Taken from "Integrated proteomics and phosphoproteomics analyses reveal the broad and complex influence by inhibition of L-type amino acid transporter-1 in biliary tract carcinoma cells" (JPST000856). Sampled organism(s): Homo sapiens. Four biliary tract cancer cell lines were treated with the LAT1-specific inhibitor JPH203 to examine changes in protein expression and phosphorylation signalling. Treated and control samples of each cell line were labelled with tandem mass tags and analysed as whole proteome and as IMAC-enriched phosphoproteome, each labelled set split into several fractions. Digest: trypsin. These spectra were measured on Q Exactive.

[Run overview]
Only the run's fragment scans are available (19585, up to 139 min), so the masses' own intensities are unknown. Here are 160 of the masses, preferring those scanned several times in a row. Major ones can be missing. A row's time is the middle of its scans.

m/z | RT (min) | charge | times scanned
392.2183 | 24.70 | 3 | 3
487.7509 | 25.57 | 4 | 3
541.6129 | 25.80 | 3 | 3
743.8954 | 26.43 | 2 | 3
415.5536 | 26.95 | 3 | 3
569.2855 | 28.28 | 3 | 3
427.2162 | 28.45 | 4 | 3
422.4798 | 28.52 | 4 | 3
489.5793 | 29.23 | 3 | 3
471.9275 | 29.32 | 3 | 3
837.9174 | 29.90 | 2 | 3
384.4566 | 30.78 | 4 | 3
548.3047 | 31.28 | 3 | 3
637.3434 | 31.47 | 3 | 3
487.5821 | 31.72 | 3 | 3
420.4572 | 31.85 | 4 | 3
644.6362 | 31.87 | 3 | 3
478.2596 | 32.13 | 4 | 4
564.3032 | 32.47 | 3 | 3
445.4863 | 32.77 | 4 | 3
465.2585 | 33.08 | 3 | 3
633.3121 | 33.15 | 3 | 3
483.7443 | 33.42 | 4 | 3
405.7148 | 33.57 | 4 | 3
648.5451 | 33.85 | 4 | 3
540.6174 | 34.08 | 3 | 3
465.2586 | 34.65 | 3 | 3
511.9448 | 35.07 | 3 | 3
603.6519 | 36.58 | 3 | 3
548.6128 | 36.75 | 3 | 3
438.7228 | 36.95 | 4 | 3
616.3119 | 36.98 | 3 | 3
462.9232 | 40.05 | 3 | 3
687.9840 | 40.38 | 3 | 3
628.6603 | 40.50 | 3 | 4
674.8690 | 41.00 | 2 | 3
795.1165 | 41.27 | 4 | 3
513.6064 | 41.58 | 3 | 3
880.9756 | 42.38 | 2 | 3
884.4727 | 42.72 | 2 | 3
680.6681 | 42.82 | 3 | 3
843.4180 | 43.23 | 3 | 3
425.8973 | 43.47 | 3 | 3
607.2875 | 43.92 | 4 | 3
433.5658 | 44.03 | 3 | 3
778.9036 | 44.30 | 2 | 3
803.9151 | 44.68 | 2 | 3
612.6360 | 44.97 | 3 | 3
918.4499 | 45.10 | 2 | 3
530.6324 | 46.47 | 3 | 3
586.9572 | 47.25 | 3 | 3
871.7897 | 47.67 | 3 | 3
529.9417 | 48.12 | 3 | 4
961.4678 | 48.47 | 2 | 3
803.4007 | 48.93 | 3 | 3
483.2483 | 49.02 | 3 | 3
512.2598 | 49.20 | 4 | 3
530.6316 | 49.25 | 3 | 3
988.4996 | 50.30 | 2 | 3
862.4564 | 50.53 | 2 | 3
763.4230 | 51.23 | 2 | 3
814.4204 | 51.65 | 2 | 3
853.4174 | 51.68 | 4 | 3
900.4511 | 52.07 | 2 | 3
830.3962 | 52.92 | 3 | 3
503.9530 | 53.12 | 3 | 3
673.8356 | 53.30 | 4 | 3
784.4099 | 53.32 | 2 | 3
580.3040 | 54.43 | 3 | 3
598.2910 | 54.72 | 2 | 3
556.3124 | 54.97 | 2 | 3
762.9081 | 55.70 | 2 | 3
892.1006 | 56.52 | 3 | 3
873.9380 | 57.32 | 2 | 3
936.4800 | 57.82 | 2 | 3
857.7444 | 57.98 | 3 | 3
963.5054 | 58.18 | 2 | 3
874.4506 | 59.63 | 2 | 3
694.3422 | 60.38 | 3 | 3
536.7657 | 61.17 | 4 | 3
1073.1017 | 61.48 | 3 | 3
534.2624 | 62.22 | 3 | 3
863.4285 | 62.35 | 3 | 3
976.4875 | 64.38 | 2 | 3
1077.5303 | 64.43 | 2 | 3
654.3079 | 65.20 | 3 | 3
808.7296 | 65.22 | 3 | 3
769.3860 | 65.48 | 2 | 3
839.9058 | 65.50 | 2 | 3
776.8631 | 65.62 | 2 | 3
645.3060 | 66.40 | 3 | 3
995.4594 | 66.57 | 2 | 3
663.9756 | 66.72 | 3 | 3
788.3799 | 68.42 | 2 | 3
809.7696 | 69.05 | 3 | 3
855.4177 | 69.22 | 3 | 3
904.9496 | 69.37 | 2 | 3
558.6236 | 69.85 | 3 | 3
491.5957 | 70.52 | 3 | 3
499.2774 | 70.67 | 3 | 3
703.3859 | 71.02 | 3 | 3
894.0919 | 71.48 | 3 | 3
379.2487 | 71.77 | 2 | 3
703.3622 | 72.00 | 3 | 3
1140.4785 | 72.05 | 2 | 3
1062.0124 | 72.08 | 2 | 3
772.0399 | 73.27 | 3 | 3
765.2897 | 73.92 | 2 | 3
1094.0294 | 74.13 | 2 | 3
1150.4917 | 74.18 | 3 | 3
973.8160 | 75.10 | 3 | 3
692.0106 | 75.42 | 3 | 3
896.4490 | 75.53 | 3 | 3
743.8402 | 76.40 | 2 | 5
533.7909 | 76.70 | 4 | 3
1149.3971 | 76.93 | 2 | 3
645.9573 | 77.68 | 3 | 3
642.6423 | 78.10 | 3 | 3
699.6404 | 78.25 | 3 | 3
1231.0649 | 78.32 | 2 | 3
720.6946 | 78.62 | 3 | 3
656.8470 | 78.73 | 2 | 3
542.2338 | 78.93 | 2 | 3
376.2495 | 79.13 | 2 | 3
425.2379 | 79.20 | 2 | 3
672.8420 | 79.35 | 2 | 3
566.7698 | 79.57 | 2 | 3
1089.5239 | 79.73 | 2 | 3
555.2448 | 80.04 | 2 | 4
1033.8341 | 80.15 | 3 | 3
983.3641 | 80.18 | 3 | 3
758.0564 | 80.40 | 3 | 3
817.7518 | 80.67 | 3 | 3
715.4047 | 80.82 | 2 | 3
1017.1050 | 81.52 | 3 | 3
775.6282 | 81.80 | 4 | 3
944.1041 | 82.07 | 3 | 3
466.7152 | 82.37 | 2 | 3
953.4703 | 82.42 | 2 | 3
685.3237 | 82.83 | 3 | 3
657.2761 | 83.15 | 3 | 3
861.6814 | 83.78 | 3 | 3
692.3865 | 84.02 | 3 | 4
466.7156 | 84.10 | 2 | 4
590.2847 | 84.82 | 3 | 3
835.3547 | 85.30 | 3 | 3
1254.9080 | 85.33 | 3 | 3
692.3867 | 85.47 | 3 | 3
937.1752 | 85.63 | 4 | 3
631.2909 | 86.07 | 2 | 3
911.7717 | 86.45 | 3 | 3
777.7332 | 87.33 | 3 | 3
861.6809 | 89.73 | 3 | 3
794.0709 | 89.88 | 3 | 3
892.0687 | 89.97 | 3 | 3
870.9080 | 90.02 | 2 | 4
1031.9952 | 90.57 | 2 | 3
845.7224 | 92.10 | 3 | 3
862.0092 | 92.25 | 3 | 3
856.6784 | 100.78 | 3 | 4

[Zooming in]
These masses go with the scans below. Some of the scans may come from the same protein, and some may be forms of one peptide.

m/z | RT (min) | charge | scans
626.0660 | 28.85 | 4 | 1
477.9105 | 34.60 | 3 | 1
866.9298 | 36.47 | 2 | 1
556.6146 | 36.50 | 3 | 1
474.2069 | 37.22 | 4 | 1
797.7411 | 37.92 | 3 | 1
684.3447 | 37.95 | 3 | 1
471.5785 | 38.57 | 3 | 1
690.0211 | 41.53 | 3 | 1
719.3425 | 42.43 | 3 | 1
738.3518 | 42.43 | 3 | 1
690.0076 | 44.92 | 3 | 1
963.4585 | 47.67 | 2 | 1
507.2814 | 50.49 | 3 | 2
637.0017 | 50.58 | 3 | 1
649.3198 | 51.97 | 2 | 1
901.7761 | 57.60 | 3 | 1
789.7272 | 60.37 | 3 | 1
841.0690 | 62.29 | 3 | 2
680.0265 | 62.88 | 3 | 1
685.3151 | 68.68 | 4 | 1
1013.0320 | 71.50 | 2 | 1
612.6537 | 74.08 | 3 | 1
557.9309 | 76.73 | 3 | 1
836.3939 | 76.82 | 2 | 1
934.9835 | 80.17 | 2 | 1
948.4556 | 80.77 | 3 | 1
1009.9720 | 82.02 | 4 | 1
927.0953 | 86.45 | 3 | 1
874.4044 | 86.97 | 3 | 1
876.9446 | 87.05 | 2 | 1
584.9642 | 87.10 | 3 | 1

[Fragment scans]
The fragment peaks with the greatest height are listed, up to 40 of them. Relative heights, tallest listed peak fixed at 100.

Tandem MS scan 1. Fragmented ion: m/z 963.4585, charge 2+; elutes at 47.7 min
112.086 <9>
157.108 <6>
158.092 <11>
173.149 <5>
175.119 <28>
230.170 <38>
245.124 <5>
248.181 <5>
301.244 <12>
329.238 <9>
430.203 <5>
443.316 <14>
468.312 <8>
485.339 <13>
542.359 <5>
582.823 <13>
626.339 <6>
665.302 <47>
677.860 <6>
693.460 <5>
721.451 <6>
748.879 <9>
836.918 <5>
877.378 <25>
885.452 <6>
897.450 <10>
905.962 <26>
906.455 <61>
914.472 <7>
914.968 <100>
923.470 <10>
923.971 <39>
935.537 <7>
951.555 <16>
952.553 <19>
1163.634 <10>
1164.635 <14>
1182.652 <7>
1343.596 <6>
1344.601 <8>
Assignments:
| m/z | ion |
|---|---|
| 112.086 | R-NH3 immonium |
| 157.108 | y1-H2O+ |
| 158.092 | y1-NH3+ |
| 175.119 | y1+ |
| 230.170 | intact tag |
| 245.124 | y2-NH3+ |
| 301.244 | a1+ |
| 329.238 | b1+ |
| 430.203 | y4-NH3+ |
| 468.312 | b2-NH3+ |
| 485.339 | b2+ |
| 542.359 | b3+ |
| 665.302 | y6+ |
| 721.451 | b5-NH3+ |
| 877.378 | y8+ |
| 914.472 | prec-H3PO4++ |
| 951.555 | b8-H3PO4+ |
| 952.553 | b8-H3PO4+ isotope |
| 1163.634 | b10-H3PO4+ |
| 1343.596 | y14-H3PO4+ |
| 1344.601 | y14-H3PO4+ isotope |
Suggested sequence: (tmt)-VRGPVSGS(ph)PDSMNASR, fair, 80%; or (tmt)-VRGPVS(ph)GSPDSMNASR, speculative, 10%
Protein: Inhibitor of nuclear factor kappa-B kinase subunit beta (IKBKB, O14920)

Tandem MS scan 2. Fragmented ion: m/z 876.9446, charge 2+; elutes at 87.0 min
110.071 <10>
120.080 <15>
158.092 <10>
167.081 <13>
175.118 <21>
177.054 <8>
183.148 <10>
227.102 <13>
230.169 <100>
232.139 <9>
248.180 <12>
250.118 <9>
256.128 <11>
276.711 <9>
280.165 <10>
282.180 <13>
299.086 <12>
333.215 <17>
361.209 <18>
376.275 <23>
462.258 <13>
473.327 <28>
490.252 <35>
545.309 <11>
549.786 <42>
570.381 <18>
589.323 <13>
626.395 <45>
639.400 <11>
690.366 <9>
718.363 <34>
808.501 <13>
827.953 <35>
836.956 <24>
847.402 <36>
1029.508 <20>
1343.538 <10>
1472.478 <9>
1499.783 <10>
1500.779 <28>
Assignments:
| m/z | ion |
|---|---|
| 158.092 | y1-NH3+ |
| 175.118 | y1+ |
| 230.169 | intact tag |
| 232.139 | y2+ |
| 282.180 | int PLA |
| 333.215 | a1+ |
| 361.209 | b1+ |
| 462.258 | a2+ |
| 490.252 | b2+ |
| 589.323 | b3+ |
| 626.395 | y6+ |
| 690.366 | a4+ |
| 718.363 | b4+ |
| 808.501 | y8-H3PO4+ |
| 827.953 | prec-H3PO4++ |
| 847.402 | b5+ |
| 1029.508 | b7-H3PO4+ |
Suggested sequence: (tmt)-MEVEELS(ph)PLALGR, firm, 99%
Protein: M-phase inducer phosphatase 2 (CDC25B, P30305)

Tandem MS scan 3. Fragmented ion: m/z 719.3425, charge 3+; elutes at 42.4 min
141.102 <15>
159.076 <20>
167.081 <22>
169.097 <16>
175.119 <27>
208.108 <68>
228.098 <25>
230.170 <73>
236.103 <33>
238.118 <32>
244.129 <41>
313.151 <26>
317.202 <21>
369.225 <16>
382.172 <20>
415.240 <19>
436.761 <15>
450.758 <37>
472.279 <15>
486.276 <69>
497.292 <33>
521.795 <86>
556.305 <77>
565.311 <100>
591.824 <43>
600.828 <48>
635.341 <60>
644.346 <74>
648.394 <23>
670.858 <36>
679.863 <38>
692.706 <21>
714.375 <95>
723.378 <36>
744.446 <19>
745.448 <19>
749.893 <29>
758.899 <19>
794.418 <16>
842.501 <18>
Assignments:
| m/z | ion |
|---|---|
| 141.102 | int AP-CO |
| 159.076 | int SA |
| 169.097 | int AP |
| 230.170 | intact tag |
| 244.129 | y3+ |
| 313.151 | y4-H3PO4+ |
| 415.240 | b6++ |
| 450.758 | b7++ |
| 486.276 | b8++ |
| 521.795 | b9++ |
| 556.305 | b10-H2O++ |
| 565.311 | b10++ |
| 591.824 | b11-H2O++ |
| 600.828 | b11++ |
| 635.341 | b12-H2O++ |
| 644.346 | b12++ |
| 670.858 | b13-H2O++ |
| 679.863 | b13++ |
| 714.375 | b14-H2O++ |
| 723.378 | b14++ |
| 749.893 | b15-H2O++ |
| 758.899 | b15++ |
| 794.418 | b16++ |
Suggested sequence: (tmt)-RSTAPSAAASASASAAASS(ph)PAG, good, 90%; or (tmt)-RSTAPSAAASASASAAAS(ph)SPAG, speculative, 5%
Protein: Transcription intermediary factor 1-beta (TRIM28, Q13263)

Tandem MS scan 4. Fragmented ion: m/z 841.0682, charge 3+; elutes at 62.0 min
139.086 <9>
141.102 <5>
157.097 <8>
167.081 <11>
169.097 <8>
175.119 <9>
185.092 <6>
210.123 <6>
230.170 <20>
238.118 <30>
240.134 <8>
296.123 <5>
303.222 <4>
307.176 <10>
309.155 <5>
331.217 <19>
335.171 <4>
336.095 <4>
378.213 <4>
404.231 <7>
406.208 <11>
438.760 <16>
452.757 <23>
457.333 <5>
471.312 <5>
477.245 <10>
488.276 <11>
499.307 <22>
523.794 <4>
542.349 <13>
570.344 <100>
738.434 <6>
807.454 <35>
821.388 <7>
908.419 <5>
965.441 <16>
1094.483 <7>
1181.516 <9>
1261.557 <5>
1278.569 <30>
Assignments:
| m/z | ion |
|---|---|
| 141.102 | int PA-CO |
| 157.097 | int PS-CO |
| 167.081 | int PS-H2O |
| 169.097 | int PA |
| 175.119 | y1+ |
| 185.092 | int PS |
| 230.170 | intact tag |
| 240.134 | int PAA |
| 303.222 | a1+ |
| 331.217 | b1+ |
| 336.095 | int PAS(ph) |
| 471.312 | a3+ |
| 499.307 | b3+ |
| 542.349 | a4+ |
| 570.344 | b4+ |
| 738.434 | b6+ |
| 807.454 | b7-H3PO4+ |
| 821.388 | y8+ |
| 908.419 | y9+ |
| 965.441 | y10+ |
| 1094.483 | y11+ |
| 1181.516 | y12+ |
| 1278.569 | y13+ |
Suggested sequence: (tmt)-TPAAPAS(ph)PAAVPSEGSGGSTTGWR, firm, 99%
Protein: Major centromere autoantigen B (CENPB, P07199)

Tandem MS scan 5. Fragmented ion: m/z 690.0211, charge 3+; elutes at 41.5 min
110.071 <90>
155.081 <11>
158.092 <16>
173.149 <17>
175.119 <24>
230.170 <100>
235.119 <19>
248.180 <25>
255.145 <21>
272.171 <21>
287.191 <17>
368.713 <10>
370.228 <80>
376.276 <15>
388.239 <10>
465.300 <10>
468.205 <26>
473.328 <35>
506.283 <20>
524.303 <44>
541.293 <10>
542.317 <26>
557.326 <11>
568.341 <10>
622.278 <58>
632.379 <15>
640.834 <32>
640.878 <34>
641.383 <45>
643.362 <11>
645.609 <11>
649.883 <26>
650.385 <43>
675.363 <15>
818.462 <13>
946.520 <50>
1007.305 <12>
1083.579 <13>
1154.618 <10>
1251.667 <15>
Assignments:
| m/z | ion |
|---|---|
| 110.071 | H immonium |
| 155.081 | int PG |
| 158.092 | y1-NH3+ |
| 175.119 | y1+ |
| 230.170 | intact tag |
| 235.119 | int PH |
| 255.145 | y2-NH3+ |
| 272.171 | y2+ |
| 287.191 | b1+ |
| 370.228 | b2-H3PO4+ |
| 468.205 | b2+ |
| 506.283 | y4+ |
| 524.303 | b4-H3PO4+ |
| 622.278 | b4+ |
| 818.462 | y7+ |
| 946.520 | y9+ |
| 1083.579 | y10+ |
| 1154.618 | y11+ |
| 1251.667 | y12+ |
Suggested sequence: (tmt)-GT(ph)PGPPPAHGAALQPHPR with an M+1 precursor, firm, 99%
Protein: Thyroid receptor-interacting protein 6 (TRIP6, Q15654)

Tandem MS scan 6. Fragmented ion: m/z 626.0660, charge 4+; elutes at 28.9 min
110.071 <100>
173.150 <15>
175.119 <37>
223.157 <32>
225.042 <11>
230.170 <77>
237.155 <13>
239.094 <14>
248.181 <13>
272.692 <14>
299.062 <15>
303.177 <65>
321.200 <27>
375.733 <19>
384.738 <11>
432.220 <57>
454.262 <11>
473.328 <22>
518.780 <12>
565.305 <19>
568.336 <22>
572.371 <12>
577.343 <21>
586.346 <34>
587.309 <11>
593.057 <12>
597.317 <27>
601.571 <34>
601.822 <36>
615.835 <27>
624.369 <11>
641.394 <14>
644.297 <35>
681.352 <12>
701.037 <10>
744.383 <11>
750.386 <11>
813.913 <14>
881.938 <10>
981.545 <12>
Assignments:
| m/z | ion |
|---|---|
| 110.071 | H immonium |
| 175.119 | y1+ |
| 230.170 | intact tag |
| 237.155 | b2++ |
| 303.177 | y2+ |
| 321.200 | b4-H3PO4++ |
| 432.220 | y3+ |
| 518.780 | b8-H3PO4++ |
| 565.305 | y7++ |
| 572.371 | b3+ |
| 587.309 | b9-H3PO4++ |
| 601.571 | prec-H3PO4++++ |
| 601.822 | prec-H3PO4++++ isotope |
| 615.835 | y8++ |
| 641.394 | b4-H3PO4+ |
| 644.297 | y5+ |
| 881.938 | y13++ |
Suggested sequence: (tmt)-RSVS(ph)HGSNHTQK(tmt)PDEQR, good, 95%
Protein: Protein PRRC2C (PRRC2C, Q9Y520)

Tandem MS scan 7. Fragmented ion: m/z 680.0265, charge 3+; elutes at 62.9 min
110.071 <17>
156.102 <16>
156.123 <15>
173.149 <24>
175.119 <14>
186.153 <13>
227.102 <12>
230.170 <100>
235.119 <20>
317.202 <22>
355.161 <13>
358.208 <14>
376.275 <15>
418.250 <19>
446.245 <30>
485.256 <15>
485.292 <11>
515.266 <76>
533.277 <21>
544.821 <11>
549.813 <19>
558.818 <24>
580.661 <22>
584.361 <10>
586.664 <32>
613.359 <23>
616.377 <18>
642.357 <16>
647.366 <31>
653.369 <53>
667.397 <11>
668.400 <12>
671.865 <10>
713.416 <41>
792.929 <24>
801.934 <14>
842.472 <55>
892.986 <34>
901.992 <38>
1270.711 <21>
Assignments: -
Suggested sequence: none found

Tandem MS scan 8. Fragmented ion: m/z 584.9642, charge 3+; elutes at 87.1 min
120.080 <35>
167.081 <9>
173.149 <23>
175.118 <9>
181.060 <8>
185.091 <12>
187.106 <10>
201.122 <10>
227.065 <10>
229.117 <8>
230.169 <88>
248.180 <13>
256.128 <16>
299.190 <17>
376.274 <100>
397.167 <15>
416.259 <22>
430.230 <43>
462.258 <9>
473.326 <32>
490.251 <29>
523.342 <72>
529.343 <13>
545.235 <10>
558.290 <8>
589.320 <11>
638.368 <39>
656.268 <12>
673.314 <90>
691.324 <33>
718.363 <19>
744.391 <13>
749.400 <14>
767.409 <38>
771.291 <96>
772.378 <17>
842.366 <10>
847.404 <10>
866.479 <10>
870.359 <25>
The same neutral mass as scan 2, in a different charge state and at about the same time. The peaks in common include that scan's b2+, b3+, b4+, b5+ and y1+.
Assignments:
| m/z | ion |
|---|---|
| 175.118 | y1+ |
| 230.169 | intact tag |
| 416.259 | y4+ |
| 462.258 | a2+ |
| 490.251 | b2+ |
| 529.343 | y5+ |
| 589.320 | b3+ |
| 718.363 | b4+ |
| 847.404 | b5+ |
Suggested sequence: (tmt)-MEVEELS(ph)PLALGR, good, 90%
Protein: M-phase inducer phosphatase 2 (CDC25B, P30305)

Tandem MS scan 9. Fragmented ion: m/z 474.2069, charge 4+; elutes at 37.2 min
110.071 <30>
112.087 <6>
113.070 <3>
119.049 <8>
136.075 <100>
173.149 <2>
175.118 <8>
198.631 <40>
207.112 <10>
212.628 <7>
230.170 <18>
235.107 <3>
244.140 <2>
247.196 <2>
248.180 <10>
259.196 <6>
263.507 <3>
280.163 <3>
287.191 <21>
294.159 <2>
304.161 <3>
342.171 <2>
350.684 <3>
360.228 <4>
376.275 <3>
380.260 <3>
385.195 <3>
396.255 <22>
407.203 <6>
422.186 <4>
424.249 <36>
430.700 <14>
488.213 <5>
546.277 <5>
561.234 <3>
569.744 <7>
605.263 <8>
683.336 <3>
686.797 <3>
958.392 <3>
Assignments:
| m/z | ion |
|---|---|
| 110.071 | H immonium |
| 112.087 | R-NH3 immonium |
| 136.075 | Y immonium |
| 175.118 | y1+ |
| 207.112 | int YA-CO |
| 212.628 | b2++ |
| 230.170 | intact tag |
| 235.107 | int YA |
| 244.140 | y2-H3PO4+ |
| 259.196 | a1+ |
| 287.191 | b1+ |
| 294.159 | b3++ |
| 350.684 | y5-H3PO4++ |
| 396.255 | a2+ |
| 407.203 | y3-H3PO4+ |
| 424.249 | b2+ |
| 430.700 | y6-H3PO4++ |
| 488.213 | y7-H3PO4++ |
| 569.744 | y8-H3PO4++ |
| 605.263 | y9-H3PO4++ |
Suggested sequence: (tmt)-GHYAYDC(cam)HRYS(ph)R, firm, 98%
Protein: Serine/arginine-rich splicing factor 7 (SRSF7, Q16629)

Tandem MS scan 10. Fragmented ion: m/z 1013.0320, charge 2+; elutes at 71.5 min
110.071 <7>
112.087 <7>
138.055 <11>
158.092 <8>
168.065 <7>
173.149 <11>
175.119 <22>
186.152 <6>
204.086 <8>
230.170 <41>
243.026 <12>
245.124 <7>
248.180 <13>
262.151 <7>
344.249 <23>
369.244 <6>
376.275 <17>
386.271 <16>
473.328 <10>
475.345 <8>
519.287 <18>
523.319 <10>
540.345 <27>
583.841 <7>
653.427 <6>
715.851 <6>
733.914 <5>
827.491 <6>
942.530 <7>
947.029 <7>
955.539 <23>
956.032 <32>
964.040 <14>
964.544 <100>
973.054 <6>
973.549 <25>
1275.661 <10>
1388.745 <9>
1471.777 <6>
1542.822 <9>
Assignments:
| m/z | ion |
|---|---|
| 112.087 | R-NH3 immonium |
| 158.092 | y1-NH3+ |
| 175.119 | y1+ |
| 230.170 | intact tag |
| 245.124 | y2-NH3+ |
| 262.151 | y2+ |
| 386.271 | b1+ |
| 519.287 | y5+ |
| 540.345 | b3-H3PO4+ |
| 583.841 | b9-H3PO4++ |
| 653.427 | b4-H3PO4+ |
| 827.491 | b6-H3PO4+ |
| 964.040 | prec-H3PO4++ |
Suggested sequence: (tmt)-RAT(ph)ISSPLELEGTVSR, tentative, 55%; or (tmt)-RATISS(ph)PLELEGTVSR, speculative, 35%; or (tmt)-RATIS(ph)SPLELEGTVSR, speculative, 10%
Protein: BLOC-1-related complex subunit 6 (BORCS6, Q96GS4)

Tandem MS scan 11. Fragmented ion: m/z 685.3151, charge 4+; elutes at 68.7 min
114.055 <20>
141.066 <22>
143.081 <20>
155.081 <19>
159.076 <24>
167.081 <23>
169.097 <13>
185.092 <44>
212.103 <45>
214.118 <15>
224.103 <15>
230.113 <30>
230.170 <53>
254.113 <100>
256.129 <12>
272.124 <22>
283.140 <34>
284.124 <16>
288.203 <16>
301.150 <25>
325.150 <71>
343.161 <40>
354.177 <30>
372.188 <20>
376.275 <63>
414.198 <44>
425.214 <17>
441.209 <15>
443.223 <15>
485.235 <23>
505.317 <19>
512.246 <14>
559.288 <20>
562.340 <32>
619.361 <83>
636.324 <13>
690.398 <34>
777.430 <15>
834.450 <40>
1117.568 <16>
Assignments:
| m/z | ion |
|---|---|
| 114.055 | b1+ |
| 141.066 | int AS-H2O |
| 143.081 | int AA |
| 155.081 | int PG |
| 159.076 | int AS |
| 167.081 | b2-H2O+ |
| 185.092 | b2+ |
| 212.103 | int GPG |
| 214.118 | int AAA |
| 230.113 | int ASA |
| 230.170 | intact tag |
| 254.113 | b3-H2O+ |
| 272.124 | b3+ |
| 284.124 | int PGE |
| 301.150 | int ASAA |
| 325.150 | b4-H2O+ |
| 343.161 | b4+ |
| 376.275 | y1+ |
| 414.198 | b5+ |
| 485.235 | b6+ |
| 505.317 | y2+ |
| 559.288 | y10++ |
| 562.340 | y3+ |
| 619.361 | y4+ |
| 636.324 | y12++ |
| 690.398 | y5+ |
| 777.430 | y6+ |
| 834.450 | y7+ |
| 1117.568 | y10+ |
Suggested sequence: (ac)-AASAAAASAAAASAASGS(ph)PGPGEGSAGGEK(tmt), tentative, 40%; or (ac)-AASAAAAS(ph)AAAASAASGSPGPGEGSAGGEK(tmt), speculative, 35%; or (ac)-AASAAAASAAAAS(ph)AASGSPGPGEGSAGGEK(tmt), speculative, 15%; or (ac)-AASAAAASAAAASAAS(ph)GSPGPGEGSAGGEK(tmt), speculative, 10%
Protein: Transcription intermediary factor 1-beta (TRIM28, Q13263)

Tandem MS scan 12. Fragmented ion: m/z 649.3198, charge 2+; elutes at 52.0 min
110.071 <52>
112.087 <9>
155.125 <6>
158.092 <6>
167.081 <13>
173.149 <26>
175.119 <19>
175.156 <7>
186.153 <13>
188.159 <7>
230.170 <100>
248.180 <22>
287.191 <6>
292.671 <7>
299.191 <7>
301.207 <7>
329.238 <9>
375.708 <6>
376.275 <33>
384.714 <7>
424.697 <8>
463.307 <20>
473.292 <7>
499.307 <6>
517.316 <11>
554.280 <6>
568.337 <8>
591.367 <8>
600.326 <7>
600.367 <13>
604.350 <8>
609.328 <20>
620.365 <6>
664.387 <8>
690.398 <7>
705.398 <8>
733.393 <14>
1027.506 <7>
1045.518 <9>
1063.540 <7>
Assignments:
| m/z | ion |
|---|---|
| 110.071 | H immonium |
| 112.087 | R-NH3 immonium |
| 158.092 | y1-NH3+ |
| 175.119 | y1+ |
| 230.170 | intact tag |
| 499.307 | b3-H3PO4+ |
| 554.280 | y5+ |
| 600.326 | prec-H3PO4++ |
Suggested sequence: (tmt)-S(ph)SLFHQGGR, fair, 75%; or (tmt)-SS(ph)LFHQGGR, speculative, 5%
Protein: Nucleoporin Nup43 (NUP43, Q8NFH3), if the peptide is right

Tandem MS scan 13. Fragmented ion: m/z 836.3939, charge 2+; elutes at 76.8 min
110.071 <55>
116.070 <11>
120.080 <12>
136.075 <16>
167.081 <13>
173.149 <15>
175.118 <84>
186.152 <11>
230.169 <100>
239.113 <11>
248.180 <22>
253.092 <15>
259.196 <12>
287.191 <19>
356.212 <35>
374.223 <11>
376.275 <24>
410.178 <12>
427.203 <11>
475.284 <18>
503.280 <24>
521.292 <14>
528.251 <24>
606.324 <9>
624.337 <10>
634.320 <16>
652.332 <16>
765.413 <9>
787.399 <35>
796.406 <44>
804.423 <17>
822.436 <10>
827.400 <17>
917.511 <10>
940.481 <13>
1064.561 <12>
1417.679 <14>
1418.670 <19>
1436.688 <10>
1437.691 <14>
Assignments:
| m/z | ion |
|---|---|
| 110.071 | H immonium |
| 120.080 | F immonium |
| 175.118 | y1+ |
| 230.169 | intact tag |
| 239.113 | int TH |
| 253.092 | int HD |
| 259.196 | a1+ |
| 287.191 | b1+ |
| 356.212 | b2-H3PO4+ |
| 410.178 | y3-NH3+ |
| 427.203 | y3+ |
| 503.280 | b3-H3PO4+ |
| 528.251 | y4+ |
| 634.320 | b4-H3PO4+ |
| 787.399 | prec-H3PO4++ |
| 804.423 | b6-H3PO4+ |
| 827.400 | y7+ |
| 917.511 | b7-H3PO4+ |
| 940.481 | y8+ |
Suggested sequence: (tmt)-GS(ph)FMLGLETHDR, good, 90%; or (tmt)-GSFMLGLET(ph)HDR, speculative, 10%
Protein: COP9 signalosome complex subunit 5 (COPS5, Q92905)

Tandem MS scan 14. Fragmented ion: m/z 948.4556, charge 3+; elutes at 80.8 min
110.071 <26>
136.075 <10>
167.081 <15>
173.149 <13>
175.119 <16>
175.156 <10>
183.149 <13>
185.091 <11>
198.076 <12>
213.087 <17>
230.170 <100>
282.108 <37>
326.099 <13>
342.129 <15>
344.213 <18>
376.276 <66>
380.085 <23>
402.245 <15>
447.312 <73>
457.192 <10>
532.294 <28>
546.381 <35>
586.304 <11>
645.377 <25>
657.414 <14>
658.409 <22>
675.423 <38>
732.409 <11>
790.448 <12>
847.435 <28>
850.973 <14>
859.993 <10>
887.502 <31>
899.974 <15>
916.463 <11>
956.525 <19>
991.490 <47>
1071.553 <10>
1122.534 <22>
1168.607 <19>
Assignments:
| m/z | ion |
|---|---|
| 185.091 | int PD-CO |
| 213.087 | int PD |
| 230.170 | intact tag |
| 342.129 | int PDE |
| 344.213 | b1+ |
| 376.276 | y1+ |
| 380.085 | int PDS(ph) |
| 447.312 | y2+ |
| 532.294 | b3+ |
| 546.381 | y3+ |
| 645.377 | b4+ |
| 657.414 | y4-H2O+ |
| 675.423 | y4+ |
| 732.409 | b5+ |
| 790.448 | y5+ |
| 847.435 | b6+ |
| 887.502 | y6+ |
| 916.463 | b7-H2O+ |
| 956.525 | y7-H3PO4+ |
| 991.490 | b8+ |
| 1071.553 | y8-H3PO4+ |
| 1122.534 | b9+ |
| 1168.607 | y9-H3PO4+ |
Suggested sequence: (tmt)-NSTLSDSGMIDNLPDS(ph)PDEVAK(tmt), firm, 99%
Protein: SH3 domain-binding protein 4 (SH3BP4, Q9P0V3)

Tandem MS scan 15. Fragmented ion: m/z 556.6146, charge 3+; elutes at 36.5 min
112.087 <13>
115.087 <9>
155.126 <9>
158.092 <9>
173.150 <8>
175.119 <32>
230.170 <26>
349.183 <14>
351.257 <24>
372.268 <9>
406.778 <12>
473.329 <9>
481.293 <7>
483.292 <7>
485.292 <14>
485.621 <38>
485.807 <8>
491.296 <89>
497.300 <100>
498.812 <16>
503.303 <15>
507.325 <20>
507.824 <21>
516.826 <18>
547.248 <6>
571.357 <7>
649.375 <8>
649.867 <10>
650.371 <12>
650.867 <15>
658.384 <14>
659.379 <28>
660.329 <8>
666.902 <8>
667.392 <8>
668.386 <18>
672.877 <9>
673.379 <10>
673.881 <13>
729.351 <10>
Assignments:
| m/z | ion |
|---|---|
| 112.087 | R-NH3 immonium |
| 158.092 | y1-NH3+ |
| 175.119 | y1+ |
| 230.170 | intact tag |
| 349.183 | y3+ |
| 372.268 | b2++ |
| 406.778 | b3-H3PO4++ |
| 503.303 | b4-H2O++ |
| 547.248 | y5-H3PO4+ |
| 660.329 | b6++ |
Suggested sequence: (tmt)-K(tmt)RS(ph)IS(ph)ESSR, speculative, 35%; or (tmt)-K(tmt)RS(ph)ISESS(ph)R, speculative, 30%; or (tmt)-K(tmt)RS(ph)ISES(ph)SR, speculative, 20%
Protein: Pinin (PNN, Q9H307)

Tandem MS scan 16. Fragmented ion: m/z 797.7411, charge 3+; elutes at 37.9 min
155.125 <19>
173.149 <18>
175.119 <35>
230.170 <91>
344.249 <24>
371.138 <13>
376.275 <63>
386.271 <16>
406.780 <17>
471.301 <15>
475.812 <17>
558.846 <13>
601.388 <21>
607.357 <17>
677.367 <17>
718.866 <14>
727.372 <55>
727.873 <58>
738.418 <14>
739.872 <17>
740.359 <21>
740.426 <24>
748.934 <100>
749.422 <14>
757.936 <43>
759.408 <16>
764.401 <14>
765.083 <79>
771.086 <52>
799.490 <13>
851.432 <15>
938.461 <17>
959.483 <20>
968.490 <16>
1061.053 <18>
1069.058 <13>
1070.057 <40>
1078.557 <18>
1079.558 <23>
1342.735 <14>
Assignments:
| m/z | ion |
|---|---|
| 230.170 | intact tag |
| 376.275 | y1+ |
| 386.271 | b1+ |
| 406.780 | b3-H3PO4++ |
| 471.301 | b4-H3PO4++ |
| 607.357 | b8-H3PO4++ |
| 677.367 | y4+ |
| 718.866 | b10-NH3++ |
| 727.372 | b10++ |
| 727.873 | b10++ isotope |
| 764.401 | y5+ |
| 765.083 | prec-H3PO4+++ |
| 851.432 | y6+ |
| 938.461 | y7+ |
| 959.483 | b16-H3PO4++ |
Suggested sequence: (tmt)-RK(tmt)S(ph)EAGSGAASSSGEDK(tmt), firm, 98%
Protein: M-phase inducer phosphatase 2 (CDC25B, P30305)

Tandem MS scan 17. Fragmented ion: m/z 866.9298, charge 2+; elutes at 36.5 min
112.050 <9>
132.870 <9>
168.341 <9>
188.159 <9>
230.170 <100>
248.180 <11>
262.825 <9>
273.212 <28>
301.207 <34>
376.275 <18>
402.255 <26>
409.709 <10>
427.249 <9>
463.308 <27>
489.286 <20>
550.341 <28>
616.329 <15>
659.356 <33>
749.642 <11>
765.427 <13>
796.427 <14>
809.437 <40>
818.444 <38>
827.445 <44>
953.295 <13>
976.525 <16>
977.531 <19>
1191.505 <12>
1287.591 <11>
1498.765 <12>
Assignments:
| m/z | ion |
|---|---|
| 230.170 | intact tag |
| 273.212 | a1+ |
| 301.207 | b1+ |
| 376.275 | y1+ |
| 402.255 | b2+ |
| 463.308 | y2+ |
| 489.286 | b3+ |
| 550.341 | y3+ |
| 659.356 | b5-H3PO4+ |
| 765.427 | y5+ |
| 976.525 | y7+ |
| 977.531 | y7+ isotope |
Suggested sequence: (tmt)-ATSTS(ph)PNSQSSK(tmt), fair, 80%; or (tmt)-ATST(ph)SPNSQSSK(tmt), speculative, 20%
Protein: Protein PRRC2C (PRRC2C, Q9Y520)

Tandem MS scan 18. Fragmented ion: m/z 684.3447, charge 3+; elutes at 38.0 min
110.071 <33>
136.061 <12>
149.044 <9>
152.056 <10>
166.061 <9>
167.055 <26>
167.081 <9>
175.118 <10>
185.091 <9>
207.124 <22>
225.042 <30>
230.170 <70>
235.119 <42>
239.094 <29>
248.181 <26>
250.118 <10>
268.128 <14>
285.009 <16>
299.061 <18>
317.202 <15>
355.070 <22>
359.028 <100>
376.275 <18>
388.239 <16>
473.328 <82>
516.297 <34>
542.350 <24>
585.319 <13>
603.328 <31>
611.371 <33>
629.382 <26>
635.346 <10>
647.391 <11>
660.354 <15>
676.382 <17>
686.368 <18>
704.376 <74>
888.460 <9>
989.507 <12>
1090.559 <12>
Assignments:
| m/z | ion |
|---|---|
| 110.071 | H immonium |
| 167.081 | int PS-H2O |
| 185.091 | int PS |
| 207.124 | int PH-CO |
| 230.170 | intact tag |
| 235.119 | int PH |
| 317.202 | b1+ |
| 376.275 | y1+ |
| 388.239 | b2+ |
| 473.328 | y2+ |
| 516.297 | b3+ |
| 542.350 | y3-H3PO4+ |
| 585.319 | b4-H2O+ |
| 603.328 | b4+ |
| 629.382 | y4-H3PO4+ |
| 676.382 | a5+ |
| 686.368 | b5-H2O+ |
| 704.376 | b5+ |
| 888.460 | b7+ |
| 989.507 | b8+ |
| 1090.559 | b9+ |
Suggested sequence: (tmt)-SAQSTPSTTPHSS(ph)PK(tmt), good, 95%
Protein: Putative monooxygenase p33MONOX (KIAA1191, Q96A73)

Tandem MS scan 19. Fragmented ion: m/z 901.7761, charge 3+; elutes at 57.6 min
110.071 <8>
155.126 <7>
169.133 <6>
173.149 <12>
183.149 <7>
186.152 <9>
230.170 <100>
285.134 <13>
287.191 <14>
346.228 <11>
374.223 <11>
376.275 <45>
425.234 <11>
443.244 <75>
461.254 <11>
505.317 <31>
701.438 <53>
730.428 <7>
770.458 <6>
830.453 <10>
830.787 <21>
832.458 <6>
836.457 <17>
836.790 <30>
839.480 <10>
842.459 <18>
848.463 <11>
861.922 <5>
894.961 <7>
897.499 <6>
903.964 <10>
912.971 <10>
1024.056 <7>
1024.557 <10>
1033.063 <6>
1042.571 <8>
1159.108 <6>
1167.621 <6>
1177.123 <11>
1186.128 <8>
Assignments:
| m/z | ion |
|---|---|
| 230.170 | intact tag |
| 287.191 | b1+ |
| 346.228 | a2+ |
| 374.223 | b2+ |
| 376.275 | y1+ |
| 443.244 | b3-H2O+ |
| 461.254 | b3+ |
| 505.317 | y2+ |
| 701.438 | y4+ |
| 770.458 | y5-H3PO4+ |
| 897.499 | b7-NH3+ |
Suggested sequence: (tmt)-GSSPSIRPIQGSQGSS(ph)S(ph)PVEK(tmt), speculative, 30%; or (tmt)-GSSPSIRPIQGS(ph)QGSSS(ph)PVEK(tmt), speculative, 25%; or (tmt)-GSSPSIRPIQGSQGS(ph)SS(ph)PVEK(tmt), speculative, 20%; or (tmt)-GSS(ph)PSIRPIQGSQGSSS(ph)PVEK(tmt), speculative, 5%
Protein: Ubiquitin carboxyl-terminal hydrolase BAP1 (BAP1, Q92560), if the peptide is right

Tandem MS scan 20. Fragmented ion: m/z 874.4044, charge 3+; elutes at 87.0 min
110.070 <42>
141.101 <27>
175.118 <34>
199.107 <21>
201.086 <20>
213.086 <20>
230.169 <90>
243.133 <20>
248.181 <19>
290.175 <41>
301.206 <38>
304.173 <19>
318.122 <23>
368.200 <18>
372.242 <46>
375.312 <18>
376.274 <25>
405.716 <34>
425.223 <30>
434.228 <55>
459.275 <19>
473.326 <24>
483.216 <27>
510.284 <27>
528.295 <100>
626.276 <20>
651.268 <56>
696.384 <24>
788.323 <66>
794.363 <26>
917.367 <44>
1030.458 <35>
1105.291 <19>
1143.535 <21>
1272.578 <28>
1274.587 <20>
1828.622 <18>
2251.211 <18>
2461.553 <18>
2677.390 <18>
Assignments:
| m/z | ion |
|---|---|
| 110.070 | H immonium |
| 175.118 | y1+ |
| 201.086 | int AE |
| 230.169 | intact tag |
| 243.133 | int LE |
| 301.206 | b1+ |
| 318.122 | y2-NH3+ |
| 372.242 | b2+ |
| 459.275 | b3+ |
| 528.295 | b4-H3PO4+ |
| 626.276 | b4+ |
| 651.268 | y5+ |
| 696.384 | b6-H3PO4+ |
| 788.323 | y6+ |
| 794.363 | b6+ |
| 917.367 | y7+ |
| 1030.458 | y8+ |
| 1143.535 | y9+ |
| 1272.578 | y10+ |
Suggested sequence: (tmt)-AASS(ph)PAGGGAEALELLEHC(cam)GVC(cam)R, firm, 99%
Protein: Transcription intermediary factor 1-beta (TRIM28, Q13263)

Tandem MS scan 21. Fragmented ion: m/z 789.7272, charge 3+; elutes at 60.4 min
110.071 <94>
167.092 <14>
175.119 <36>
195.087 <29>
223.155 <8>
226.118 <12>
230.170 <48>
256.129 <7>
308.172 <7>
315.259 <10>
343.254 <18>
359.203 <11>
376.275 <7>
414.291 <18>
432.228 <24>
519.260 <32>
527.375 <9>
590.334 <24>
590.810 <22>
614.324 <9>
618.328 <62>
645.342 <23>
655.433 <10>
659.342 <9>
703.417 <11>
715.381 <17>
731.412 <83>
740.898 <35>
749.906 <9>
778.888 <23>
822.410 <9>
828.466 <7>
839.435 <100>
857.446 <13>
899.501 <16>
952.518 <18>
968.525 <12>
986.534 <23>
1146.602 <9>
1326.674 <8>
Assignments:
| m/z | ion |
|---|---|
| 110.071 | H immonium |
| 167.092 | int HG-CO |
| 175.119 | y1+ |
| 195.087 | int HG |
| 226.118 | int PQ |
| 230.170 | intact tag |
| 256.129 | int PAS |
| 308.172 | int GHL |
| 432.228 | b2+ |
| 519.260 | b3+ |
| 590.334 | a4+ |
| 590.810 | b10++ |
| 614.324 | y6-H3PO4+ |
| 618.328 | b4+ |
| 659.342 | b11++ |
| 703.417 | a5+ |
| 731.412 | b5+ |
| 828.466 | b6+ |
| 839.435 | y8-H3PO4+ |
| 899.501 | b7+ |
| 952.518 | y9-H3PO4+ |
| 968.525 | b8-H2O+ |
| 986.534 | b8+ |
| 1146.602 | y11-H3PO4+ |
Suggested sequence: (tmt)-SDSVLPASHGHLPQAGS(ph)LER, firm, 99%
Protein: Misshapen-like kinase 1 (MINK1, Q8N4C8)

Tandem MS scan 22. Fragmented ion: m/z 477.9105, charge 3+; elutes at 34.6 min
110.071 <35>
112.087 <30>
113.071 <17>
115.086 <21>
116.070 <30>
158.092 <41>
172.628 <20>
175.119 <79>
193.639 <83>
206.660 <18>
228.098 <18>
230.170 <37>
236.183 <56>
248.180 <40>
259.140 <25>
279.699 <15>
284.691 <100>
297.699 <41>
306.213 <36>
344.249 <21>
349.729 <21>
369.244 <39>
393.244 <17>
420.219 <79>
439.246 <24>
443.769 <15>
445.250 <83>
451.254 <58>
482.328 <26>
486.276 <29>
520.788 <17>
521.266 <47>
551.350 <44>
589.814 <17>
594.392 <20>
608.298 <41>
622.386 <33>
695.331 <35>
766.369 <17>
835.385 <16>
Assignments:
| m/z | ion |
|---|---|
| 112.087 | R-NH3 immonium |
| 158.092 | y1-NH3+ |
| 175.119 | y1+ |
| 193.639 | b1++ |
| 230.170 | intact tag |
| 259.140 | y2-NH3+ |
| 284.691 | b3-H3PO4++ |
| 420.219 | y4+ |
| 445.250 | prec-H3PO4+++ |
| 482.328 | b2-NH3+ |
| 486.276 | b8-H3PO4++ |
| 521.266 | y5+ |
| 608.298 | y6+ |
| 695.331 | y7+ |
| 766.369 | y8+ |
| 835.385 | y9-H3PO4+ |
Suggested sequence: (tmt)-RLS(ph)ASSTGSTR, firm, 99%
Protein: Breast cancer anti-estrogen resistance protein 1 (BCAR1, P56945)

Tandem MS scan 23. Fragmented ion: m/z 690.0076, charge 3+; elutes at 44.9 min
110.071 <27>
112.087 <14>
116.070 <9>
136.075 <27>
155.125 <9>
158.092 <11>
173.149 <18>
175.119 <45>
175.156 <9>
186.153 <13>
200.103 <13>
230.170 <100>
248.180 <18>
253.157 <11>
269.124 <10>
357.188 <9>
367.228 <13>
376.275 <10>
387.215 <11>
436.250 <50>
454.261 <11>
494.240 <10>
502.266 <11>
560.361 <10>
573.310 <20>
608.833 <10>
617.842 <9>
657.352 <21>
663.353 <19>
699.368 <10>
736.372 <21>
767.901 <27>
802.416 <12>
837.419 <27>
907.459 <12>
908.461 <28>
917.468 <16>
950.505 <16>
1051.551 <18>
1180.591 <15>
Assignments:
| m/z | ion |
|---|---|
| 110.071 | H immonium |
| 112.087 | R-NH3 immonium |
| 136.075 | Y immonium |
| 158.092 | y1-NH3+ |
| 175.119 | y1+ |
| 200.103 | int AQ |
| 230.170 | intact tag |
| 357.188 | y3-NH3+ |
| 367.228 | b1+ |
| 436.250 | b2-H3PO4+ |
| 573.310 | y5+ |
| 617.842 | b9-H3PO4++ |
| 657.352 | prec-H3PO4+++ |
| 699.368 | b10-H3PO4++ |
| 736.372 | y6+ |
| 767.901 | y13++ |
| 802.416 | y14-H3PO4++ |
| 837.419 | y7+ |
| 950.505 | y8+ |
| 1051.551 | y9+ |
| 1180.591 | y10+ |
Suggested sequence: (tmt)-HS(ph)PTRETLTYAQAQR, good, 90%; or (tmt)-HSPT(ph)RETLTYAQAQR, speculative, 10%
Protein: Bromodomain-containing protein 1 (BRD1, O95696)

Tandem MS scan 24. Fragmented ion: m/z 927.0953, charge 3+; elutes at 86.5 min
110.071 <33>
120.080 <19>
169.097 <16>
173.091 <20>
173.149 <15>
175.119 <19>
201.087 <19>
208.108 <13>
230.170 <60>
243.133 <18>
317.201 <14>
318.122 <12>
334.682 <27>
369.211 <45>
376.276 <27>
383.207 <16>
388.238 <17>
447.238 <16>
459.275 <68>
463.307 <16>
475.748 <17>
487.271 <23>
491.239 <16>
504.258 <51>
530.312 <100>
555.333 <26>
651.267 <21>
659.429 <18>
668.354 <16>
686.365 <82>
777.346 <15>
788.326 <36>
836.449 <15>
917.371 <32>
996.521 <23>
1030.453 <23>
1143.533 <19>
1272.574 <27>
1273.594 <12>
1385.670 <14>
Relative to scan 20, the neutral mass is about 158.07 Da heavier. The peaks in common include scan 20's y1+, y5+, y6+, y7+, y8+, y9+ and y10+. Shifted by that mass: that scan's b1+ to 459.275 (b3+ here), b2+ to 530.312 (b4+ here).
Assignments:
| m/z | ion |
|---|---|
| 110.071 | H immonium |
| 169.097 | int PA |
| 173.091 | int AE-CO |
| 175.119 | y1+ |
| 201.087 | int AE |
| 230.170 | intact tag |
| 243.133 | int LE |
| 317.201 | b1+ |
| 318.122 | y2-NH3+ |
| 388.238 | b2+ |
| 459.275 | b3+ |
| 491.239 | y4+ |
| 530.312 | b4+ |
| 651.267 | y5+ |
| 686.365 | b6-H3PO4+ |
| 788.326 | y6+ |
| 917.371 | y7+ |
| 1030.453 | y8+ |
| 1143.533 | y9+ |
| 1272.574 | y10+ |
| 1385.670 | y11+ |
Suggested sequence: (tmt)-SAAASS(ph)PAGGGAEALELLEHC(cam)GVC(cam)R, fair, 80%; or (tmt)-SAAAS(ph)SPAGGGAEALELLEHC(cam)GVC(cam)R, speculative, 20%
Protein: Transcription intermediary factor 1-beta (TRIM28, Q13263)

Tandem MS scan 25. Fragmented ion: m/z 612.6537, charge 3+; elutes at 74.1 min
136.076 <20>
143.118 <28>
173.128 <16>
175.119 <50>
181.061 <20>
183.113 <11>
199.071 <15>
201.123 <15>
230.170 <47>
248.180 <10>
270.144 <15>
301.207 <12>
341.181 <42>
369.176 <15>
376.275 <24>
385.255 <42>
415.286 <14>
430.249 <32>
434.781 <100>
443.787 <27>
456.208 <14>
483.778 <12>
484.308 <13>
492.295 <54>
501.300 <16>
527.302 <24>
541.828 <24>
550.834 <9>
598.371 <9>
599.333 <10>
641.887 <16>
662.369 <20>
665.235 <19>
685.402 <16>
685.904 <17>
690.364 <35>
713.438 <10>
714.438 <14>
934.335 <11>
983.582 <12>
Assignments:
| m/z | ion |
|---|---|
| 175.119 | y1+ |
| 230.170 | intact tag |
| 301.207 | b1+ |
| 483.778 | y8-NH3++ |
| 492.295 | y8++ |
| 983.582 | y8+ |
Suggested sequence: (tmt)-AFTHS(ph)STLTRHLR, tentative, 55%; or (tmt)-AFT(ph)HSSTLTRHLR, speculative, 30%
Protein: Zinc finger protein 554 (ZNF554, Q86TJ5)

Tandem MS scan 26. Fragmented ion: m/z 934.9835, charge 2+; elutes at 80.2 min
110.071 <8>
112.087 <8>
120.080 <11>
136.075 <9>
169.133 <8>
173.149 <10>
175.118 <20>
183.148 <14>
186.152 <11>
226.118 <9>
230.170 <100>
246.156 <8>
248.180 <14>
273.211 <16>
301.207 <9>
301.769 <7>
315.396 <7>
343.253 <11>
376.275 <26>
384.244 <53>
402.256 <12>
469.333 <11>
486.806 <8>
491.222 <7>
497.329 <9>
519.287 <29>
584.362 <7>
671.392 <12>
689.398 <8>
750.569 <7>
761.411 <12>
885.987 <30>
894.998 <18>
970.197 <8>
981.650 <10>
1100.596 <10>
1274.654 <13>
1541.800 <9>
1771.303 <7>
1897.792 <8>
Assignments:
| m/z | ion |
|---|---|
| 112.087 | R-NH3 immonium |
| 175.118 | y1+ |
| 230.170 | intact tag |
| 273.211 | a1+ |
| 301.207 | b1+ |
| 384.244 | b2-H3PO4+ |
| 497.329 | b3-H3PO4+ |
| 519.287 | y5+ |
| 584.362 | b4-H3PO4+ |
| 671.392 | b5-H3PO4+ |
| 761.411 | y7+ |
| 885.987 | prec-H3PO4++ |
| 1100.596 | y10+ |
| 1274.654 | y12+ |
Suggested sequence: (tmt)-AT(ph)ISSPLELEGTVSR, good, 95%
Protein: BLOC-1-related complex subunit 6 (BORCS6, Q96GS4)

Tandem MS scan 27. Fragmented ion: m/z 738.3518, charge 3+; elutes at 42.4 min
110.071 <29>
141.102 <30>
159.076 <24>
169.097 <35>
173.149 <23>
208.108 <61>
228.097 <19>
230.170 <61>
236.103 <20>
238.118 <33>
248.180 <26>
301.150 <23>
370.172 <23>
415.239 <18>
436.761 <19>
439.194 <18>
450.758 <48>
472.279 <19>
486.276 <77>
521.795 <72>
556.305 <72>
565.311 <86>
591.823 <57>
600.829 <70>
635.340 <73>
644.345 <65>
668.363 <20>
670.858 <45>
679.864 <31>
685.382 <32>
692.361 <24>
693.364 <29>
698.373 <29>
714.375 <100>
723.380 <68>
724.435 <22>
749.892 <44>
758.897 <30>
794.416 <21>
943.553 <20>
Against scan 3, the neutral mass is about 57.03 Da heavier. The peaks in common include that scan's b9++, b10++, b11++, b12++, b13++, b14++, b15++ and b16++. Moved by the same mass: scan 3's y3+ to 301.150 (y4+ here).
Assignments:
| m/z | ion |
|---|---|
| 141.102 | int AP-CO |
| 159.076 | int SA |
| 169.097 | int AP |
| 230.170 | intact tag |
| 301.150 | y4+ |
| 370.172 | y5-H3PO4+ |
| 415.239 | b6++ |
| 450.758 | b7++ |
| 486.276 | b8++ |
| 521.795 | b9++ |
| 556.305 | b10-H2O++ |
| 565.311 | b10++ |
| 591.823 | b11-H2O++ |
| 600.829 | b11++ |
| 635.340 | b12-H2O++ |
| 644.345 | b12++ |
| 670.858 | b13-H2O++ |
| 679.864 | b13++ |
| 714.375 | b14-H2O++ |
| 723.380 | b14++ |
| 724.435 | b5-H2O+ |
| 749.892 | b15-H2O++ |
| 758.897 | b15++ |
| 794.416 | b16++ |
Suggested sequence: (tmt)-RSTAPSAAASASASAAASS(ph)PAGG, good, 90%; or (tmt)-RSTAPSAAASASASAAAS(ph)SPAGG, speculative, 5%
Protein: Transcription intermediary factor 1-beta (TRIM28, Q13263)

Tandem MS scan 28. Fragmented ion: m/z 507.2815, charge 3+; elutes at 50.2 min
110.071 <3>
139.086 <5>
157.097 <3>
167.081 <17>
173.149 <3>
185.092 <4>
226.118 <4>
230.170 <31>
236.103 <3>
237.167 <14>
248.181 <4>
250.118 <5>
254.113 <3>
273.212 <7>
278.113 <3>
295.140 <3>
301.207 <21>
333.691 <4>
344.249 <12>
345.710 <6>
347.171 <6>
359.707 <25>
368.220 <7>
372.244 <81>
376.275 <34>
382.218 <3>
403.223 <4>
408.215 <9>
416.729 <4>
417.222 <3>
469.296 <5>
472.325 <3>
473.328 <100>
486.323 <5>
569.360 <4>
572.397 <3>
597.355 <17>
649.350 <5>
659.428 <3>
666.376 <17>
Assignments:
| m/z | ion |
|---|---|
| 157.097 | int PS-CO |
| 167.081 | int PS-H2O |
| 185.092 | int PS |
| 226.118 | int PQ |
| 230.170 | intact tag |
| 237.167 | y2++ |
| 273.212 | a1+ |
| 301.207 | b1+ |
| 344.249 | a2+ |
| 372.244 | b2+ |
| 376.275 | y1+ |
| 469.296 | b3+ |
| 473.328 | y2+ |
| 569.360 | a4+ |
| 572.397 | y3+ |
| 597.355 | b4+ |
| 659.428 | y4+ |
| 666.376 | b5-H3PO4+ |
Suggested sequence: (tmt)-AAPQS(ph)PSVPK(tmt), firm, 99%
Protein: Nuclear pore complex protein Nup155 (NUP155, O75694)

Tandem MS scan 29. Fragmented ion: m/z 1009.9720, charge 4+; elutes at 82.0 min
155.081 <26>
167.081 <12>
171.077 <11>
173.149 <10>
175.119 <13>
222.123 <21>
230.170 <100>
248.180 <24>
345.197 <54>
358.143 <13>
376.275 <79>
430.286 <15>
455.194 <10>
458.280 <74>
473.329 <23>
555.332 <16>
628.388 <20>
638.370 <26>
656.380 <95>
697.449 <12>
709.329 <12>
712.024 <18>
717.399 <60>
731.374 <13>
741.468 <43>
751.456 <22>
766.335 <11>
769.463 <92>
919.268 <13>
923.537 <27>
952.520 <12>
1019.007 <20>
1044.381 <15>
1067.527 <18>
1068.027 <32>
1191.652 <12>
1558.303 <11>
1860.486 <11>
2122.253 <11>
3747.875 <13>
Assignments:
| m/z | ion |
|---|---|
| 155.081 | int PG |
| 230.170 | intact tag |
| 345.197 | b1+ |
| 358.143 | int PME |
| 376.275 | y1+ |
| 430.286 | a2+ |
| 455.194 | int EPPM |
| 458.280 | b2+ |
| 555.332 | b3+ |
| 628.388 | a4+ |
| 638.370 | b4-H2O+ |
| 656.380 | b4+ |
| 717.399 | y4+ |
| 741.468 | a5+ |
| 751.456 | b5-H2O+ |
| 769.463 | b5+ |
| 923.537 | b7+ |
| 1019.007 | y16-H3PO4++ |
| 1067.527 | y17-H3PO4++ |
| 1068.027 | y17-H3PO4++ isotope |
Suggested sequence: (tmt)-DLPTIPGVTS(ph)PSSDEPPMEASQSHLRNS(ph)PEDK(tmt), tentative, 40%; or (tmt)-DLPTIPGVT(ph)SPSSDEPPMEASQSHLRNS(ph)PEDK(tmt), speculative, 10%; or (tmt)-DLPTIPGVTS(ph)PSSDEPPMEASQS(ph)HLRNSPEDK(tmt), speculative, 10%; or (tmt)-DLPTIPGVTSPSS(ph)DEPPMEASQSHLRNS(ph)PEDK(tmt), speculative, 5%
Protein: Eukaryotic translation initiation factor 4E-binding protein 1 (EIF4EBP1, Q13541), if the peptide is right

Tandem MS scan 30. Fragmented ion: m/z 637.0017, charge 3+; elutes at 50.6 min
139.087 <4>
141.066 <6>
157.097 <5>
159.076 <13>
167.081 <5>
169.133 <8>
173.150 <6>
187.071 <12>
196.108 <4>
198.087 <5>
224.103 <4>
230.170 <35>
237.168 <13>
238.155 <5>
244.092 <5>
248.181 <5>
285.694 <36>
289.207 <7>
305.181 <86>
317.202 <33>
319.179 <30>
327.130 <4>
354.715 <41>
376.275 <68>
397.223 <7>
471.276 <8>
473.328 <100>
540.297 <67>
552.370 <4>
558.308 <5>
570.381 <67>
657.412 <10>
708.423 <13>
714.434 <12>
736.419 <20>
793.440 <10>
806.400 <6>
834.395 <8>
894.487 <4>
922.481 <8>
Assignments:
| m/z | ion |
|---|---|
| 230.170 | intact tag |
| 237.168 | y2++ |
| 285.694 | y3++ |
| 376.275 | y1+ |
| 473.328 | y2+ |
| 552.370 | y3-H2O+ |
| 570.381 | y3+ |
| 736.419 | b6-H2O+ |
Suggested sequence: (tmt)-GPGAELDVQY(ph)PPK(tmt), good, 90%
Protein: B-cell receptor CD22 (CD22, P20273)

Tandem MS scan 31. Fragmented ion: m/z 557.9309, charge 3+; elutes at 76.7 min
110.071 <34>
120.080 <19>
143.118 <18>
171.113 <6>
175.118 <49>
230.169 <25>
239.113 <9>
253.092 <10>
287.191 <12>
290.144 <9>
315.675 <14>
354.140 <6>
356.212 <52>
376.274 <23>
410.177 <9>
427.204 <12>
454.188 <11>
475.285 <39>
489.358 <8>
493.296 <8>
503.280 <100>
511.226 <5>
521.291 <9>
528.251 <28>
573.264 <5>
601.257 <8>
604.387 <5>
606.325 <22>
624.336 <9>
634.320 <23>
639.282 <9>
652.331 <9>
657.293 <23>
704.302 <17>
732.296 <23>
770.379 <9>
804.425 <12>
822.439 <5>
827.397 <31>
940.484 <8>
The same neutral mass as scan 13, at another charge and at about the same time. The peaks in common include scan 13's b1+, y1+, y3+, y4+, y7+ and y8+.
Assignments:
| m/z | ion |
|---|---|
| 110.071 | H immonium |
| 120.080 | F immonium |
| 143.118 | int LG-CO |
| 171.113 | int LG |
| 175.118 | y1+ |
| 230.169 | intact tag |
| 239.113 | int TH |
| 253.092 | int HD |
| 287.191 | b1+ |
| 290.144 | y2+ |
| 354.140 | int THD |
| 356.212 | b2-H3PO4+ |
| 410.177 | y3-NH3+ |
| 427.204 | y3+ |
| 454.188 | b2+ |
| 503.280 | b3-H3PO4+ |
| 511.226 | y4-NH3+ |
| 528.251 | y4+ |
| 573.264 | a3+ |
| 601.257 | b3+ |
| 634.320 | b4-H3PO4+ |
| 639.282 | y5-H2O+ |
| 657.293 | y5+ |
| 704.302 | a4+ |
| 732.296 | b4+ |
| 770.379 | y6+ |
| 804.425 | b6-H3PO4+ |
| 827.397 | y7+ |
| 940.484 | y8+ |
Suggested sequence: (tmt)-GS(ph)FMLGLETHDR, firm, 99%
Protein: COP9 signalosome complex subunit 5 (COPS5, Q92905)

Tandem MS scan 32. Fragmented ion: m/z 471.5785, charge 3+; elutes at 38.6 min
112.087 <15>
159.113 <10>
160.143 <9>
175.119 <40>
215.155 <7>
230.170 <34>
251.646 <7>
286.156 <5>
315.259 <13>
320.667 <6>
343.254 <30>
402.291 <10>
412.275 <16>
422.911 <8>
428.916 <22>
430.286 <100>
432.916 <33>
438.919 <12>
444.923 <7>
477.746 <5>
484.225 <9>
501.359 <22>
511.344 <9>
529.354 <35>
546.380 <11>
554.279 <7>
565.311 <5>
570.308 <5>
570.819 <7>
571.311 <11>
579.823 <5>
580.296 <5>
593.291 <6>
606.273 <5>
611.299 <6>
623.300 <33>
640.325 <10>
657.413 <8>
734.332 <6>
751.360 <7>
Assignments:
| m/z | ion |
|---|---|
| 112.087 | R-NH3 immonium |
| 175.119 | y1+ |
| 230.170 | intact tag |
| 251.646 | y4++ |
| 286.156 | y5-H3PO4++ |
| 315.259 | a1+ |
| 343.254 | b1+ |
| 402.291 | a2+ |
| 412.275 | b2-H2O+ |
| 430.286 | b2+ |
| 438.919 | prec-H3PO4+++ |
| 501.359 | a3+ |
| 511.344 | b3-H2O+ |
| 529.354 | b3+ |
| 570.819 | b9-H3PO4++ |
| 571.311 | y5-H3PO4+ |
| 611.299 | b9-NH3++ |
| 657.413 | b4+ |
Suggested sequence: (tmt)-LSVQSS(ph)GNRR, good, 90%; or (tmt)-LSVQS(ph)SGNRR, speculative, 5%
Protein: Exocyst complex component 1 (EXOC1, Q9NV70)

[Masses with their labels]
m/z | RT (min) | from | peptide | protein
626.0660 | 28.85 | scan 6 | (tmt)-RSVS(ph)HGSNHTQK(tmt)PDEQR | PRRC2C
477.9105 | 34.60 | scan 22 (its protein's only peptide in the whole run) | (tmt)-RLS(ph)ASSTGSTR | BCAR1 (rests on one peptide)
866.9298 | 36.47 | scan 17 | (tmt)-ATSTS(ph)PNSQSSK(tmt) (site uncertain) | PRRC2C
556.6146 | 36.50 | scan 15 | (tmt)-K(tmt)RS(ph)IS(ph)ESSR (site uncertain) | PNN
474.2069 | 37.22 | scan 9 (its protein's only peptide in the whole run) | (tmt)-GHYAYDC(cam)HRYS(ph)R | SRSF7 (rests on one peptide)
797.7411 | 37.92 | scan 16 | (tmt)-RK(tmt)S(ph)EAGSGAASSSGEDK(tmt) | CDC25B
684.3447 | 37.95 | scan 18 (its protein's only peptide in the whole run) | (tmt)-SAQSTPSTTPHSS(ph)PK(tmt) | KIAA1191 (rests on one peptide)
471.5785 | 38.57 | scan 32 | (tmt)-LSVQSS(ph)GNRR (site uncertain) | EXOC1
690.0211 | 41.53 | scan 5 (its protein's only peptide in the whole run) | (tmt)-GT(ph)PGPPPAHGAALQPHPR with an M+1 precursor | TRIP6 (rests on one peptide)
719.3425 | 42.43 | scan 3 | (tmt)-RSTAPSAAASASASAAASS(ph)PAG (site uncertain) | TRIM28
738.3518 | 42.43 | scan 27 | (tmt)-RSTAPSAAASASASAAASS(ph)PAGG (site uncertain) | TRIM28
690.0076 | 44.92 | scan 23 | (tmt)-HS(ph)PTRETLTYAQAQR (site uncertain) | BRD1
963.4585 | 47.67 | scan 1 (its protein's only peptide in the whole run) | (tmt)-VRGPVSGS(ph)PDSMNASR (site uncertain) | IKBKB (rests on one peptide)
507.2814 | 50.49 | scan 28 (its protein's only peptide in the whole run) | (tmt)-AAPQS(ph)PSVPK(tmt) | NUP155 (rests on one peptide)
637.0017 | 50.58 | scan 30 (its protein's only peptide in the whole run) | (tmt)-GPGAELDVQY(ph)PPK(tmt) | CD22 (rests on one peptide)
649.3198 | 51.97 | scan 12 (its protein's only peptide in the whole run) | (tmt)-S(ph)SLFHQGGR (uncertain) | NUP43, if the peptide is right (rests on one peptide)
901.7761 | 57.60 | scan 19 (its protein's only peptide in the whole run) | (tmt)-GSSPSIRPIQGSQGSS(ph)S(ph)PVEK(tmt) (only a guess) | BAP1, if the peptide is right (rests on one peptide)
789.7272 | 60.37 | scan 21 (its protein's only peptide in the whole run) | (tmt)-SDSVLPASHGHLPQAGS(ph)LER | MINK1 (rests on one peptide)
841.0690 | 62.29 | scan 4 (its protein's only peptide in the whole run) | (tmt)-TPAAPAS(ph)PAAVPSEGSGGSTTGWR | CENPB (rests on one peptide)
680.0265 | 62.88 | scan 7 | no label | -
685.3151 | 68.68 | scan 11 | (ac)-AASAAAASAAAASAASGS(ph)PGPGEGSAGGEK(tmt) (site uncertain) | TRIM28
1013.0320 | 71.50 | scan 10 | (tmt)-RAT(ph)ISSPLELEGTVSR (site uncertain) | BORCS6
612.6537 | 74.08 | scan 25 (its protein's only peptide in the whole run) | (tmt)-AFTHS(ph)STLTRHLR (site uncertain) | ZNF554 (rests on one peptide)
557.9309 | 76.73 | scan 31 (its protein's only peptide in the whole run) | (tmt)-GS(ph)FMLGLETHDR | COPS5 (rests on one peptide)
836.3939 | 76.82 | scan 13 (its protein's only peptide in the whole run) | (tmt)-GS(ph)FMLGLETHDR (site uncertain) | COPS5 (rests on one peptide)
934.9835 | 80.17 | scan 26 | (tmt)-AT(ph)ISSPLELEGTVSR | BORCS6
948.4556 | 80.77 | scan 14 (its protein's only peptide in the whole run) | (tmt)-NSTLSDSGMIDNLPDS(ph)PDEVAK(tmt) | SH3BP4 (rests on one peptide)
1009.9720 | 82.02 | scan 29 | (tmt)-DLPTIPGVTS(ph)PSSDEPPMEASQSHLRNS(ph)PEDK(tmt) (only a guess) | EIF4EBP1, if the peptide is right
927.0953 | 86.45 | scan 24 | (tmt)-SAAASS(ph)PAGGGAEALELLEHC(cam)GVC(cam)R (site uncertain) | TRIM28
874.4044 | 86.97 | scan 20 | (tmt)-AASS(ph)PAGGGAEALELLEHC(cam)GVC(cam)R | TRIM28
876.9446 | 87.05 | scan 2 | (tmt)-MEVEELS(ph)PLALGR | CDC25B
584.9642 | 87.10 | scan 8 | (tmt)-MEVEELS(ph)PLALGR | CDC25B

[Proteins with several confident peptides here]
- Scans 2, 8 and 16: 2 peptides of M-phase inducer phosphatase 2 (CDC25B, P30305). These scans cover residues 176-192 and 243-255 of its 580 residues.
- Scans 3, 11, 20, 24 and 27: 5 peptides of Transcription intermediary factor 1-beta (TRIM28, Q13263). These scans cover residues 2-69 of its 835 residues.
- Scans 6 and 17: 2 peptides of Protein PRRC2C (PRRC2C, Q9Y520). These scans cover residues 923-939 and 2690-2701 of its 2896 residues.
- Scans 10 and 26: 2 peptides of BLOC-1-related complex subunit 6 (BORCS6, Q96GS4). These scans cover residues 194-209 of its 357 residues.